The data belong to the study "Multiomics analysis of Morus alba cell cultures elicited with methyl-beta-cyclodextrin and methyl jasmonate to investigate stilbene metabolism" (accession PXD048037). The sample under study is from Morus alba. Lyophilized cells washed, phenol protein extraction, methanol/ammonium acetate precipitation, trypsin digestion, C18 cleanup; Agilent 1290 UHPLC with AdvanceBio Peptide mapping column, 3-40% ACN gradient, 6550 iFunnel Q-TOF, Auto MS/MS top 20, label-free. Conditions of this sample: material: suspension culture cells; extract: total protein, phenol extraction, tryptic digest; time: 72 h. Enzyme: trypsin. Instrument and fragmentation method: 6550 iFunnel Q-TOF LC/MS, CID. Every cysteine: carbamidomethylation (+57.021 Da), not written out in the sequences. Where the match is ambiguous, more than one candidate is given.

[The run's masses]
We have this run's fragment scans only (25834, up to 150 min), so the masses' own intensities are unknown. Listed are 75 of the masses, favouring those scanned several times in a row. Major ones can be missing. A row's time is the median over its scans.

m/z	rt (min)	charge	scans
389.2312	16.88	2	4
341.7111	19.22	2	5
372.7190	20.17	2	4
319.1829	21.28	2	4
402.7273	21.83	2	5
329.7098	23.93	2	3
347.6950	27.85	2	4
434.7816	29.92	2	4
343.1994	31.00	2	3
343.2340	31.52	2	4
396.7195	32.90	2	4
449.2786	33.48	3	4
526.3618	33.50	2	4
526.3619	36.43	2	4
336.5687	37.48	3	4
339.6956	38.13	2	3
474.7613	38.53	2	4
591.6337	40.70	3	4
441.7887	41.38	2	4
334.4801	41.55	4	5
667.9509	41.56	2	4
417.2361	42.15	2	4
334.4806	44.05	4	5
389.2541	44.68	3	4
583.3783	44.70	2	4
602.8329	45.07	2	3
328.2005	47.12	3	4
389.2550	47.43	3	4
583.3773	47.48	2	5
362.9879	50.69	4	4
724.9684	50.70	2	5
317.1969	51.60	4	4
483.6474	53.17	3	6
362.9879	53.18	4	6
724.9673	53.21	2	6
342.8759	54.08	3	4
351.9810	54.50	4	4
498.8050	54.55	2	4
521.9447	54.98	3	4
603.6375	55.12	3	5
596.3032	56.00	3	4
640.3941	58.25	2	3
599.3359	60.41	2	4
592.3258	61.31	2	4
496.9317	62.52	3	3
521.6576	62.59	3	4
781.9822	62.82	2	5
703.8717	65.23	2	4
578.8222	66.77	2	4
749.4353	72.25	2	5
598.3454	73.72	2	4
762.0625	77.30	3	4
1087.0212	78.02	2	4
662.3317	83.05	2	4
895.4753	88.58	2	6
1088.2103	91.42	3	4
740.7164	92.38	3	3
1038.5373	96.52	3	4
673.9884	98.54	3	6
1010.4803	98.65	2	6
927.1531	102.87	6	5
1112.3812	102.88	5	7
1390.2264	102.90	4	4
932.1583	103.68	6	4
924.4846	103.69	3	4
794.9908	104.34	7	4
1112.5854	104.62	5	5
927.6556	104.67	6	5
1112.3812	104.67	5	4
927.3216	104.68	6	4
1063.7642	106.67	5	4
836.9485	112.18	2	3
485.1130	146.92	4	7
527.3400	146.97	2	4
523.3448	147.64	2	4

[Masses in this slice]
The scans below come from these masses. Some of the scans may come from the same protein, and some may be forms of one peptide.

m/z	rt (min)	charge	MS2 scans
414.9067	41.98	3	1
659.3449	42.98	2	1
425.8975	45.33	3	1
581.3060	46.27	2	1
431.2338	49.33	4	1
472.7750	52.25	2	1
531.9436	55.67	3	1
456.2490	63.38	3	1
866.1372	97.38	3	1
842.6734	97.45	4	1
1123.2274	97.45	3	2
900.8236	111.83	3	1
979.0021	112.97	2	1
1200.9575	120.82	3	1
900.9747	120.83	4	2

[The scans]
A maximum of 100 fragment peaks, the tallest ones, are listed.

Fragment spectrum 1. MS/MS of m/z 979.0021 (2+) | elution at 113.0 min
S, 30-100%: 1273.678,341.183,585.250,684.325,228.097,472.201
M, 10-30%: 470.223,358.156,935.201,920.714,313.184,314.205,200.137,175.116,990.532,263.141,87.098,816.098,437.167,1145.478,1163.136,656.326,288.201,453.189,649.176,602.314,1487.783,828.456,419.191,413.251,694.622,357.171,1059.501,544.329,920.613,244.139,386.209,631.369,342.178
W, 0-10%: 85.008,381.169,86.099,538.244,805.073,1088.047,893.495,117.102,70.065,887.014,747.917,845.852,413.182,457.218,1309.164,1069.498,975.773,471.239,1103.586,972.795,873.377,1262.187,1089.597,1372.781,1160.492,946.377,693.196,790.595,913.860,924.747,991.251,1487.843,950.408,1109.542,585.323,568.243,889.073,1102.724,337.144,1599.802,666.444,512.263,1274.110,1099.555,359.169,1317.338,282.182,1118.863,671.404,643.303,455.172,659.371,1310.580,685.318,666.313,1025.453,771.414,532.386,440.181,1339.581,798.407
Best hit: [+42.0106]-ANLEDVPSVDLMTELLR
P(correct): 99%
Alternative assignments: none
Protein: adenylate kinase (L484_002680, W9RSI3, Morus notabilis)
Ions assigned:
imm P: 70.065
imm L/I: 86.099
y1: 175.116
b2: 228.097
y2: 288.201
a3: 313.184
b3: 341.183
b4: 470.223
int. NLED: 472.201
b5: 585.250
y5: 631.369
a6: 656.326
b6-H2O: 666.313
b6: 684.325
y8: 990.532
y9: 1089.597
y11: 1273.678
y13: 1487.783
y14-NH3: 1599.802

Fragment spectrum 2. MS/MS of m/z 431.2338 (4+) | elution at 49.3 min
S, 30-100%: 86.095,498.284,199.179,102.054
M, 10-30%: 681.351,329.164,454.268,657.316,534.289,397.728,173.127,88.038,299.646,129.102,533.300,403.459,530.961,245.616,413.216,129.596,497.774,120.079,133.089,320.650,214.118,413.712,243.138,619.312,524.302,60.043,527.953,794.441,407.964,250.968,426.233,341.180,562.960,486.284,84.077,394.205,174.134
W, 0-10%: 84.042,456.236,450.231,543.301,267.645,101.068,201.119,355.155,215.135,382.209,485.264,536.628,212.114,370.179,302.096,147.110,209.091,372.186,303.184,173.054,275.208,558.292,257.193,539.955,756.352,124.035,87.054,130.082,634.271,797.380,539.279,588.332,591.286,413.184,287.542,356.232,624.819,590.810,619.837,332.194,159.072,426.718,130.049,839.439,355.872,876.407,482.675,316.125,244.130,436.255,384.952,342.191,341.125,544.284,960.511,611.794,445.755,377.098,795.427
Best hit: NKLEGDASLLFGSDKK
P(correct): 99%
Alternative assignments: none
Protein: Polygalacturonase inhibitor (L484_028061, W9SWB8, Morus notabilis)
Ions assigned:
imm L/I: 86.095
a1: 87.054
imm D: 88.038
imm E: 102.054
imm F: 120.079
y1-H2O: 129.102
y2-NH3^2: 129.596
y1: 147.110
int. GD: 173.054
b4^2: 243.138
int. DK: 244.130
y5^2: 267.645
y2: 275.208
int. EGD: 302.096
y8^3: 303.184
b6-NH3^2: 320.650
b6^2: 329.164
y9^3: 332.194
y6^2: 341.180
y10^3: 355.872
b3: 356.232
y11^3: 394.205
y7^2: 397.728
y12^3: 413.216
y8-NH3^2: 445.755
y8^2: 454.268
y13^3: 456.236
b4: 485.264
y9^2: 497.774
y10-H2O^2: 524.302
y10^2: 533.300
y5: 534.289
y15^3: 536.628
y11^2: 590.810
b6: 657.316
y6: 681.351
y7: 794.441
y15-H2O^2: 795.427
b8-H2O: 797.380

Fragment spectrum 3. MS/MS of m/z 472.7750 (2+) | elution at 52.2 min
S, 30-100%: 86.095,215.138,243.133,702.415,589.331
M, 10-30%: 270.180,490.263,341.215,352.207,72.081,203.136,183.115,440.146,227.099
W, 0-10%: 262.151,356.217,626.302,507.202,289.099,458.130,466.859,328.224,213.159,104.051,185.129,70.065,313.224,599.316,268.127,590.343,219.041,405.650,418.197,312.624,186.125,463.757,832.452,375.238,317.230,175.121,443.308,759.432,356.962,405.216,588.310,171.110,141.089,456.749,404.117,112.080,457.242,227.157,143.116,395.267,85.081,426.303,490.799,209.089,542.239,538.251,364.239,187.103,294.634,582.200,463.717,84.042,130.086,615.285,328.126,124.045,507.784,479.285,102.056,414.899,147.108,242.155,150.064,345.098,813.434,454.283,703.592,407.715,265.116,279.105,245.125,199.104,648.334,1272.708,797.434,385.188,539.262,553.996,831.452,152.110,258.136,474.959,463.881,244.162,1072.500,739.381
Best hit: LEIVDLSR
P(correct): 99%
Alternative assignments: none
Protein: Polygalacturonase inhibitor (L484_028061, W9SWB8, Morus notabilis)
Ions assigned:
imm V: 72.081
imm L/I: 86.095
imm E: 102.056
y1: 175.121
int. IV: 213.159
a2: 215.138
b2: 243.133
y2-NH3: 245.125
y2: 262.151
a3: 328.224
b3: 356.217
y3: 375.238
y7-NH3^2: 407.715
y4: 490.263
y5: 589.331
y6: 702.415
y7-H2O: 813.434
y7: 831.452

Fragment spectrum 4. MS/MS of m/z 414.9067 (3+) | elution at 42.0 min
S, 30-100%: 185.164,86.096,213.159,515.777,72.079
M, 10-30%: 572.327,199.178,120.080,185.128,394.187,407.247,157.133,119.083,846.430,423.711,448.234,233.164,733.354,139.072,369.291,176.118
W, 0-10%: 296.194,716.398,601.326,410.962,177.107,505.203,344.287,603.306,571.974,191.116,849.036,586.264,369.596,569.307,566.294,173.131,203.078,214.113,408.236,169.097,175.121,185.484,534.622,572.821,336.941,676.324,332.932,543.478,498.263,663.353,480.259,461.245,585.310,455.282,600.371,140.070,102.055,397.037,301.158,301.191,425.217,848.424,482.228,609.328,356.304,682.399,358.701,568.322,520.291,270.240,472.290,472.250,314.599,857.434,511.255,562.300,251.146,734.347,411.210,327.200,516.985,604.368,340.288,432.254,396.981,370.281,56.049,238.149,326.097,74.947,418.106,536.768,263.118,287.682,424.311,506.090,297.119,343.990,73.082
Best hit: VIAILGDEEKR
P(correct): 99%
Alternative assignments: none
Protein: Chaperone protein dnaJ 6 (L484_015974, W9RZ51, Morus notabilis)
Ions assigned:
imm V: 72.079
imm V M+1: 73.082
imm L/I: 86.096
imm E: 102.055
int. IA-CO: 157.133
y1: 175.121
int. IA: 185.128
a2: 185.164
b2: 213.159
y7^2: 423.711
y3: 432.254
y8^2: 480.259
y9^2: 515.777
y10^2: 572.327
y5: 676.324
y6: 733.354
y7: 846.430

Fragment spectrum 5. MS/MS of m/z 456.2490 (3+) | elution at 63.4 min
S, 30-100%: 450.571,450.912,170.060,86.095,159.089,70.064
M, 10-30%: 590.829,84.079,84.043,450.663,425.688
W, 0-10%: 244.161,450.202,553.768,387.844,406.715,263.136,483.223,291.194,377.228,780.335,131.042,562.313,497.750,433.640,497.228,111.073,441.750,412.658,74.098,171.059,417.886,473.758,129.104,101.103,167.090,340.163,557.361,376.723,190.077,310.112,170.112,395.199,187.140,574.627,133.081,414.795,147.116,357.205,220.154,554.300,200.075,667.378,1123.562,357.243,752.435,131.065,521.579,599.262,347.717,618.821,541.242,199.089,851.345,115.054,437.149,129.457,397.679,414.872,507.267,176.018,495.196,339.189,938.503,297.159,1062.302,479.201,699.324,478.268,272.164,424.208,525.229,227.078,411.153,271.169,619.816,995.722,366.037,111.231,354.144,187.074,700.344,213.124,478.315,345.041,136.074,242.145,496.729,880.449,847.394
Best hit: WGLQMGHSILPK
P(correct): 99%
Alternative assignments: none
Protein: Aldo-keto reductase family 4 member C10 (L484_016980, W9QG57, Morus notabilis)
Ions assigned:
imm P: 70.064
imm Q-NH3: 84.043
imm L/I: 86.095
y1: 147.116
imm W: 159.089
y2: 244.161
y6^2: 347.717
y3: 357.243
int. GHSI: 395.199
y8^2: 441.750
parent-NH3^3: 450.571
b9-H2O^2: 496.729
b9-NH3^2: 497.228
b10-NH3^2: 553.768
y5: 557.361
y10^2: 562.313
y11^2: 590.829
b5-NH3: 599.262
b10: 1123.562

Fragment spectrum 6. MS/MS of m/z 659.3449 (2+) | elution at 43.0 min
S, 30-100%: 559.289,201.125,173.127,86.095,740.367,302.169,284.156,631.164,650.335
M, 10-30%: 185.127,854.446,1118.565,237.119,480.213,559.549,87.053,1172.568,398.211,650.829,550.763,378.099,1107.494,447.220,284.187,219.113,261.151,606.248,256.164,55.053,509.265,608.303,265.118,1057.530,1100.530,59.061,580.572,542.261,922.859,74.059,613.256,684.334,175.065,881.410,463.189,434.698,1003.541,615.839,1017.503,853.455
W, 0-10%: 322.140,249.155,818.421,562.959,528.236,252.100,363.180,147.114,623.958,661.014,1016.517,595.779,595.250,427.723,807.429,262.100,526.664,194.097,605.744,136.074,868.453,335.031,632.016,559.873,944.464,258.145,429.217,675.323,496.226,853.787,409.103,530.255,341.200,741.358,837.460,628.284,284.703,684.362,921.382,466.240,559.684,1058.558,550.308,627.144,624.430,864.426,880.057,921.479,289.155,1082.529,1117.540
Best hit: SLTYLDLNHNK
P(correct): 99%
Alternative assignments: none
Protein: Polygalacturonase inhibitor (L484_028061, W9SWB8, Morus notabilis)
Ions assigned:
imm T: 74.059
imm L/I: 86.095
imm Y: 136.074
y1: 147.114
a2: 173.127
b2: 201.125
y2: 261.151
int. TY: 265.118
b3-H2O: 284.156
b3: 302.169
y3: 398.211
b4-H2O: 447.220
y9-NH3^2: 550.763
y9^2: 559.289
y10^2: 615.839
parent-H2O^2: 650.335
parent-NH3^2: 650.829
b6-H2O: 675.323
y6: 740.367
y7: 853.455
y8: 1016.517
b9: 1057.530
y9-NH3: 1100.530

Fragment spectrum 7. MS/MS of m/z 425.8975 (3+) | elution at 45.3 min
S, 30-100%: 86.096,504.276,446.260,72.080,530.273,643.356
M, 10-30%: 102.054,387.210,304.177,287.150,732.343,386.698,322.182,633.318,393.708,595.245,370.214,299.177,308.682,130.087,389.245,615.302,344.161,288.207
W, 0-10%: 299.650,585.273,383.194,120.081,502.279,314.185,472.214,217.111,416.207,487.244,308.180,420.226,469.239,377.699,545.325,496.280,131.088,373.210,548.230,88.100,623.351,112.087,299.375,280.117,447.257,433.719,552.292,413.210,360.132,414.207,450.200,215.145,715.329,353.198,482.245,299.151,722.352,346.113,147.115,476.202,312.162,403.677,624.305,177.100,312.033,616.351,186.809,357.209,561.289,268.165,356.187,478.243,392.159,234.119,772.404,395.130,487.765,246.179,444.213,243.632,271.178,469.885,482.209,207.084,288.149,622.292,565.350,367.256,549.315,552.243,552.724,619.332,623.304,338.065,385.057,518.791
Best hit: FRPELEDTLR
P(correct): 98%
Alternative assignments: none
Protein: glucan endo-1,3-beta-D-glucosidase (L484_027431, W9SMB5, Morus notabilis)
Ions assigned:
imm L/I: 86.096
imm E: 102.054
imm R-NH3: 112.087
imm F: 120.081
y2-NH3: 271.178
b2-NH3: 287.150
y2: 288.207
b2: 304.177
b5^2: 322.182
b6-H2O^2: 377.699
b6^2: 386.698
y3: 389.245
parent-NH3^3: 420.226
b7^2: 444.213
y8-NH3^2: 478.243
y4-NH3: 487.244
a4: 502.279
y4: 504.276
b4: 530.273
y5-H2O: 615.302
y5: 633.318
b5: 643.356
b6: 772.404

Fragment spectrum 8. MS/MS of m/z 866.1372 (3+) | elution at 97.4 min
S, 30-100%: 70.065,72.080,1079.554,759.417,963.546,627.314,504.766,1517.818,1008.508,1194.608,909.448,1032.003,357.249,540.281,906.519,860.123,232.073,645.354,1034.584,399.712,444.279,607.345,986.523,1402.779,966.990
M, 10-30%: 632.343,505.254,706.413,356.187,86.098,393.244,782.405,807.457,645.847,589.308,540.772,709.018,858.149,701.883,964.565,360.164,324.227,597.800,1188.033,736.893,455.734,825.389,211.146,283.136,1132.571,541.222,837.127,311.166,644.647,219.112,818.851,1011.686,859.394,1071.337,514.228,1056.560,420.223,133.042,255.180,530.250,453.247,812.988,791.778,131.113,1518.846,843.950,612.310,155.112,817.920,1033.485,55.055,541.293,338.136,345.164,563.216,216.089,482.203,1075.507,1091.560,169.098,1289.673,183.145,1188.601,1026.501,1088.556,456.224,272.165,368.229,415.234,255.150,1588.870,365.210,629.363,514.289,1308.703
Best hit: IPEGMVPGQVAPLLCAGVTVYSPLK
P(correct): 99%
Alternative assignments: none
Protein: Cinnamyl alcohol dehydrogenase (CAD1, A0A679C7U4, Morus alba)
Ions assigned:
imm P: 70.065
imm V: 72.080
imm L/I: 86.098
imm C(cam): 133.042
int. AP: 169.098
b2: 211.146
int. CA: 232.073
int. PGQ: 283.136
int. PLL: 324.227
y3: 357.249
y4: 444.279
int. PGQVA: 453.247
int. PEGMV: 514.228
y11-NH3^2: 589.308
y5: 607.345
b6: 627.314
y12-H2O^2: 645.354
y12-NH3^2: 645.847
y13-H2O^2: 701.883
y6: 706.413
y14^2: 759.417
y7: 807.457
parent-H2O^3: 860.123
y8: 906.519
b9: 909.448
y9: 963.546
b10: 1008.508
y10: 1034.584
b11: 1079.554
y11: 1194.608
b13: 1289.673
b14: 1402.779
y14: 1517.818
y15: 1588.870

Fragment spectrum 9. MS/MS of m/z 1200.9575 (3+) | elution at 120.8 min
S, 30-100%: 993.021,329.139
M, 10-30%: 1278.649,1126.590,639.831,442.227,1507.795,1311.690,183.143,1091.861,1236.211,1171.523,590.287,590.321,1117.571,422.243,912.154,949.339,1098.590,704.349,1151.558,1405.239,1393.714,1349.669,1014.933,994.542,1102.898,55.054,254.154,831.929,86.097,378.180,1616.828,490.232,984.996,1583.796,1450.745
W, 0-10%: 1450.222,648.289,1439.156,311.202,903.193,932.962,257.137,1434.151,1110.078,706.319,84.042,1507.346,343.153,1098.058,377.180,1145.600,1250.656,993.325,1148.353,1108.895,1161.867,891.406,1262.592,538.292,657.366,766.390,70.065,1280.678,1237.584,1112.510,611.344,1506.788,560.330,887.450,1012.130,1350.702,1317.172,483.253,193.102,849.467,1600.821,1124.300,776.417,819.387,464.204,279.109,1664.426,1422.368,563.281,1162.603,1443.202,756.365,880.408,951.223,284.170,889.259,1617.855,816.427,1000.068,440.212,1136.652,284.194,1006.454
Best hit: VNDLFLNYADLAGPIPPQVGDLPYLETLMFHK
P(correct): 90%
Alternative assignments: none
Protein: Polygalacturonase inhibitor (L484_028061, W9SWB8, Morus notabilis)
Ions assigned:
imm P: 70.065
imm L/I: 86.097
y2: 284.170
b3: 329.139
b4: 442.227
int. NDLF: 490.232
y10^2: 639.831
y6: 776.417
b7: 816.427
y14^2: 831.929
y7-H2O: 887.450
y17^2: 993.021
y20-H2O^2: 1117.571
y20^2: 1126.590
b11: 1278.649
y24^2: 1311.690
b12: 1349.669
y26^2: 1450.222
y12: 1506.788
b15: 1616.828

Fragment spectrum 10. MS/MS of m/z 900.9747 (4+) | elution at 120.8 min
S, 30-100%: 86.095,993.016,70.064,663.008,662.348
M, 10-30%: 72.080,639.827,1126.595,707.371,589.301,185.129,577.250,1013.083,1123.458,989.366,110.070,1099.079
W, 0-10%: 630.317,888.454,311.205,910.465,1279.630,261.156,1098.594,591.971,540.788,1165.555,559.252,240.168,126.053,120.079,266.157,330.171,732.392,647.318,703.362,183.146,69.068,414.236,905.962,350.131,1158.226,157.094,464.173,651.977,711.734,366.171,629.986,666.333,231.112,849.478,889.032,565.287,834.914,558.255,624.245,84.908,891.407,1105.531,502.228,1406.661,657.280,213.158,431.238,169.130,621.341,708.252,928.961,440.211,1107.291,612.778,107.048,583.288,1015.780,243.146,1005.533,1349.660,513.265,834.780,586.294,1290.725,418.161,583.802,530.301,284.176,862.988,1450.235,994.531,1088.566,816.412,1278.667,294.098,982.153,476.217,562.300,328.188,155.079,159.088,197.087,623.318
Same neutral mass as scan 9, at another charge and at about the same time. The peaks in common include scan 9's b7, b12, y2, y10^2, y17^2, y20^2 and y26^2.
Best hit: VNDLFLNYADLAGPIPPQVGDLPYLETLMFHK
P(correct): 90%
Alternative assignments: none
Protein: Polygalacturonase inhibitor (L484_028061, W9SWB8, Morus notabilis)
Ions assigned:
imm P: 70.064
imm V: 72.080
imm L/I: 86.095
imm H: 110.070
imm F: 120.079
y2: 284.176
y3: 431.238
b5: 589.301
y16^3: 629.986
y16^3 M+1: 630.317
y10^2: 639.827
y17^3: 662.348
y19^3: 732.392
b7: 816.412
y17^2: 993.016
y20^2: 1126.595
b10: 1165.555
y10: 1278.667
b12: 1349.660
y26^2: 1450.235

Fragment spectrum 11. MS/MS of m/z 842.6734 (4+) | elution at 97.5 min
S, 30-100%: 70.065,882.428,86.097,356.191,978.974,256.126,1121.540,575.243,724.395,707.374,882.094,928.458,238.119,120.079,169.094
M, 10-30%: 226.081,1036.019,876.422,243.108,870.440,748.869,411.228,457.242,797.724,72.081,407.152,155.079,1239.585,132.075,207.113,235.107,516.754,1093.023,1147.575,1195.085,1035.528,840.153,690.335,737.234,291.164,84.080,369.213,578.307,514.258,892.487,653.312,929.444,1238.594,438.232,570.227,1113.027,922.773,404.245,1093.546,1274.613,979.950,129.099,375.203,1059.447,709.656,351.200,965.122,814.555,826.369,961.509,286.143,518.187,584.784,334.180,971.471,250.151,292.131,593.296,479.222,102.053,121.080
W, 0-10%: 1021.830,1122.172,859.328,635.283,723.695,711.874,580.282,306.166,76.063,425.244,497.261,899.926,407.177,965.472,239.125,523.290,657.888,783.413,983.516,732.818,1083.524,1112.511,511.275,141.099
Best hit: NQLTGPIPASFGDLTGDNFYLYLSHNQLSGK
P(correct): 99%
Alternative assignments: none
Protein: Polygalacturonase inhibitor (L484_028061, W9SWB8, Morus notabilis)
Ions assigned:
imm P: 70.065
imm K-NH3: 84.080
imm L/I: 86.097
imm F: 120.079
imm F M+1: 121.080
int. GP: 155.079
int. SF-CO: 207.113
b2-NH3: 226.081
int. SF: 235.107
int. TGP-H2O: 238.119
int. TGP-H2O M+1: 239.125
b2: 243.108
int. TGP: 256.126
y3: 291.164
int. SFG: 292.131
b3: 356.191
int. LTGP: 369.213
y4: 404.245
int. SFGD: 407.152
b4: 457.242
b5: 514.258
int. PASFGD: 575.243
b6-H2O: 593.296
b7-NH3: 707.374
y12^2: 711.874
b7: 724.395
y7: 783.413
y8: 870.440
y24^3: 882.094
y24^3 M+1: 882.428
b9: 892.487
y15^2: 899.926
y16^2: 928.458
b10-H2O: 961.509
y17^2: 978.974
y9: 983.516
y18^2: 1035.528
y19^2: 1093.023
y20-NH3^2: 1113.027
y20^2: 1121.540
y21^2: 1195.085
y22^2: 1238.594

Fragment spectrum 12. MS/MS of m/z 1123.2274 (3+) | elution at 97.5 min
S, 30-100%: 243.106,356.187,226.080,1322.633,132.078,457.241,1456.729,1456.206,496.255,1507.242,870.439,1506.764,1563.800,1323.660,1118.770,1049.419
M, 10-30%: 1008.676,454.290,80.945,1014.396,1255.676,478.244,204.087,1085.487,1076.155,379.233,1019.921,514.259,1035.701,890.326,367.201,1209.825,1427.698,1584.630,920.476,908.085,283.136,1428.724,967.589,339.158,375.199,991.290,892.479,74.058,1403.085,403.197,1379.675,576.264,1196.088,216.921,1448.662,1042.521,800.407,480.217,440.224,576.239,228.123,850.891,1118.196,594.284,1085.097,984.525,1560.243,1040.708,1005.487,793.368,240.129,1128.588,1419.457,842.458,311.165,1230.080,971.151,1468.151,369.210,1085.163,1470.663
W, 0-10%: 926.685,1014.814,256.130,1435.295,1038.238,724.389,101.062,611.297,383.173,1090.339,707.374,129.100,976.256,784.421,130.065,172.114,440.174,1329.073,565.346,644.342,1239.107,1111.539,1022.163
The same neutral mass as scan 11, at another charge and at about the same time. Recurring here: scan 11's b2, b3, b4, b5, b7, b9 and y8.
Best hit: NQLTGPIPASFGDLTGDNFYLYLSHNQLSGK
P(correct): 60%
Alternative assignments: none
Protein: Polygalacturonase inhibitor (L484_028061, W9SWB8, Morus notabilis), if the peptide is right
Ions assigned:
y1-H2O: 129.100
b2-NH3: 226.080
b2: 243.106
int. TGP: 256.130
b3-NH3: 339.158
b3: 356.187
int. LTGP: 369.210
int. PIPA: 379.233
int. PASF: 403.197
b4: 457.241
b5-H2O: 496.255
b5: 514.259
b6-NH3: 594.284
b7-NH3: 707.374
b7: 724.389
y8: 870.439
b9: 892.479
y29^3: 1042.521
y10-H2O: 1128.588
y22-NH3^2: 1230.080
y24^2: 1322.633
y26^2: 1427.698
y27^2: 1456.206
y28^2: 1506.764

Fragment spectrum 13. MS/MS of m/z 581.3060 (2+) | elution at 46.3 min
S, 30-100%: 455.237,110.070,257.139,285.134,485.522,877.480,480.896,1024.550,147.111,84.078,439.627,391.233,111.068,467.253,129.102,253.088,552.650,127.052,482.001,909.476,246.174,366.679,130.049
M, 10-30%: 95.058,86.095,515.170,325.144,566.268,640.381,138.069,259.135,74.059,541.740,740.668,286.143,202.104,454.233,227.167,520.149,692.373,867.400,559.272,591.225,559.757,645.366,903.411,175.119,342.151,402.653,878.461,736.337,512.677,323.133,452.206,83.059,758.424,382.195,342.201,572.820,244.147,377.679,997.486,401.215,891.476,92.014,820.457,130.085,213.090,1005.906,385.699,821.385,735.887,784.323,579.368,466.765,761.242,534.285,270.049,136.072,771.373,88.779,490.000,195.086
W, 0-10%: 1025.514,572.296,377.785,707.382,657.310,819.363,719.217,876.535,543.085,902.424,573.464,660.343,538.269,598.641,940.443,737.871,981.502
Best hit: HFGLTQSMLK
P(correct): 99%
Alternative assignments: none
Protein: Cinnamyl alcohol dehydrogenase (CAD1, A0A679C7U4, Morus alba)
Ions assigned:
imm T: 74.059
imm L/I: 86.095
imm H: 110.070
y1-H2O: 129.102
y1-NH3: 130.085
y1: 147.111
a2: 257.139
b2: 285.134
b3: 342.151
b7-NH3^2: 377.679
y3: 391.233
b4: 455.237
b5-H2O: 538.269
parent-H2O^2: 572.296
y6: 707.382
b7: 771.373
y7: 820.457
y8: 877.480
b8: 902.424
b9-H2O: 997.486
y9: 1024.550

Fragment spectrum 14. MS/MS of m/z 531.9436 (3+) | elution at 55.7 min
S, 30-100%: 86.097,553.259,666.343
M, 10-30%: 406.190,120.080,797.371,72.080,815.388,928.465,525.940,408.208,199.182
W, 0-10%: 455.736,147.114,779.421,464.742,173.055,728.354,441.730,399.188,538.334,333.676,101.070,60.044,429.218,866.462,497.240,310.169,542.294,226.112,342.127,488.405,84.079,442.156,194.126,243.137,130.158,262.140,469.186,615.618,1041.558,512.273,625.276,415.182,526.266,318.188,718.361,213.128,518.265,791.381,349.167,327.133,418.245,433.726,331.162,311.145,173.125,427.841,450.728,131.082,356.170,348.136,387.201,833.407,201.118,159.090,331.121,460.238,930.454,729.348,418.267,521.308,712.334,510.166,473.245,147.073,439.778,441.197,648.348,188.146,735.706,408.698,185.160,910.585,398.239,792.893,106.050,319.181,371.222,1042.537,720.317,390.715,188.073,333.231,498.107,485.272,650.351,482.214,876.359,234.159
Compared with scan 2, this peptide measures about 128.10 Da lighter. Recurring here: scan 2's b4, b4^2 and y1. Shifted by that mass, divided by the ion's charge: scan 2's y5 to 406.190 (y4 here), y6 to 553.259 (y5 here), y7 to 666.343 (y6 here), y7^2 to 333.676 (y6^2 here), y9^2 to 433.726 (y8^2 here).
Best hit: NKLEGDASLLFGSDK
P(correct): 99%
Alternative assignments: none
Protein: Polygalacturonase inhibitor (L484_028061, W9SWB8, Morus notabilis)
Ions assigned:
imm S: 60.044
imm K-NH3: 84.079
imm L/I: 86.097
imm F: 120.080
y1: 147.114
int. GD: 173.055
b4^2: 243.137
y2: 262.140
y3-H2O: 331.162
y6^2: 333.676
y3: 349.167
b7-NH3^2: 356.170
b8-H2O^2: 399.188
y4: 406.190
int. LEGD: 415.182
y8^2: 433.726
b9-H2O^2: 455.736
b9^2: 464.742
b4: 485.272
b10-H2O^2: 512.273
parent-H2O^3: 525.940
parent-NH3^3: 526.266
b5: 542.294
y5: 553.259
y6: 666.343
b7: 728.354
y7: 779.421
b8-H2O: 797.371
b8: 815.388
y8: 866.462
b9: 928.465
b10: 1041.558

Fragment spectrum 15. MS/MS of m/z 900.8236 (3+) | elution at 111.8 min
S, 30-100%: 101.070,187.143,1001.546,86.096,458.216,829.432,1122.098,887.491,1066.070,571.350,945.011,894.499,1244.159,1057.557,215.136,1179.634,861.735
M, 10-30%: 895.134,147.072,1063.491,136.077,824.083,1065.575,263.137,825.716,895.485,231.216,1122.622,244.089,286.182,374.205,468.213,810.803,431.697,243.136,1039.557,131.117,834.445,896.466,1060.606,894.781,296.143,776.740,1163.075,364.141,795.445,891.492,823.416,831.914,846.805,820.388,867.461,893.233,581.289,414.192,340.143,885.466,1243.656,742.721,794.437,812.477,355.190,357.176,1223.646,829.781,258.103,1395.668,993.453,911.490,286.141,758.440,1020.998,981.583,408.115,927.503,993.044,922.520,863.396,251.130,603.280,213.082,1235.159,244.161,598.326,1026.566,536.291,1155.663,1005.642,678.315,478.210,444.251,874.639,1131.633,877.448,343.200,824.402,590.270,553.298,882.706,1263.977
Best hit: TLQDLQLDYVDLYLIHWPVSIR
P(correct): 90%
Alternative assignments: none
Protein: Aldo-keto reductase family 4 member C10 (L484_016980, W9QG57, Morus notabilis)
Ions assigned:
imm L/I: 86.096
imm Q: 101.070
imm Y: 136.077
a2: 187.143
b2: 215.136
y5^2: 286.182
b3: 343.200
int. LQD: 357.176
b4: 458.216
b5-H2O: 553.298
y5: 571.350
b7-H2O: 794.437
y14^2: 887.491
y7: 894.499
parent-NH3^3: 895.134
y15^2: 945.011
y16-NH3^2: 993.044
y16^2: 1001.546
y17^2: 1065.575
y17^2 M+1: 1066.070
y18^2: 1122.098
y19^2: 1179.634
y20-NH3^2: 1235.159
y20^2: 1243.656
y20^2 M+1: 1244.159

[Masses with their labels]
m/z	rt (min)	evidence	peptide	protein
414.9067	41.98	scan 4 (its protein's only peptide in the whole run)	VIAILGDEEKR	Chaperone protein dnaJ 6 (W9RZ51) (rests on one peptide)
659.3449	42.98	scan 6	SLTYLDLNHNK	Polygalacturonase inhibitor (W9SWB8)
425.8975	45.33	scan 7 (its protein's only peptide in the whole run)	FRPELEDTLR	glucan endo-1,3-beta-D-glucosidase (W9SMB5) (rests on one peptide)
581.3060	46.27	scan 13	HFGLTQSMLK	CAD1
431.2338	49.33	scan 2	NKLEGDASLLFGSDKK	Polygalacturonase inhibitor (W9SWB8)
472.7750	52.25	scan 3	LEIVDLSR	Polygalacturonase inhibitor (W9SWB8)
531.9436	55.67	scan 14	NKLEGDASLLFGSDK	Polygalacturonase inhibitor (W9SWB8)
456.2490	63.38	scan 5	WGLQMGHSILPK	Aldo-keto reductase family 4 member C10 (W9QG57)
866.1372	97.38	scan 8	IPEGMVPGQVAPLLCAGVTVYSPLK	CAD1
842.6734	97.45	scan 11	NQLTGPIPASFGDLTGDNFYLYLSHNQLSGK	Polygalacturonase inhibitor (W9SWB8)
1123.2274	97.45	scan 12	NQLTGPIPASFGDLTGDNFYLYLSHNQLSGK (uncertain)	Polygalacturonase inhibitor (W9SWB8), if the peptide is right
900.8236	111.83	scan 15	TLQDLQLDYVDLYLIHWPVSIR	Aldo-keto reductase family 4 member C10 (W9QG57)
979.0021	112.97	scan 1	[+42.0106]-ANLEDVPSVDLMTELLR	adenylate kinase (W9RSI3)
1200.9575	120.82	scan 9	VNDLFLNYADLAGPIPPQVGDLPYLETLMFHK	Polygalacturonase inhibitor (W9SWB8)
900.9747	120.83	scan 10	VNDLFLNYADLAGPIPPQVGDLPYLETLMFHK	Polygalacturonase inhibitor (W9SWB8)

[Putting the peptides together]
- Scans 2, 3, 6, 9, 10, 11 and 14: 6 peptides of Polygalacturonase inhibitor (L484_028061, W9SWB8, Morus notabilis). These scans cover residues 72-103, 177-207, 225-240, 242-249 and 264-274 of its 332 residues. Scan 12 may belong here too.
- Scans 5 and 15: 2 peptides of Aldo-keto reductase family 4 member C10 (L484_016980, W9QG57, Morus notabilis). These scans cover residues 98-119 and 237-248 of its 307 residues.
- Scans 8 and 13: 2 peptides of Cinnamyl alcohol dehydrogenase (CAD1, A0A679C7U4, Morus alba). These scans cover residues 149-183 of its 357 residues.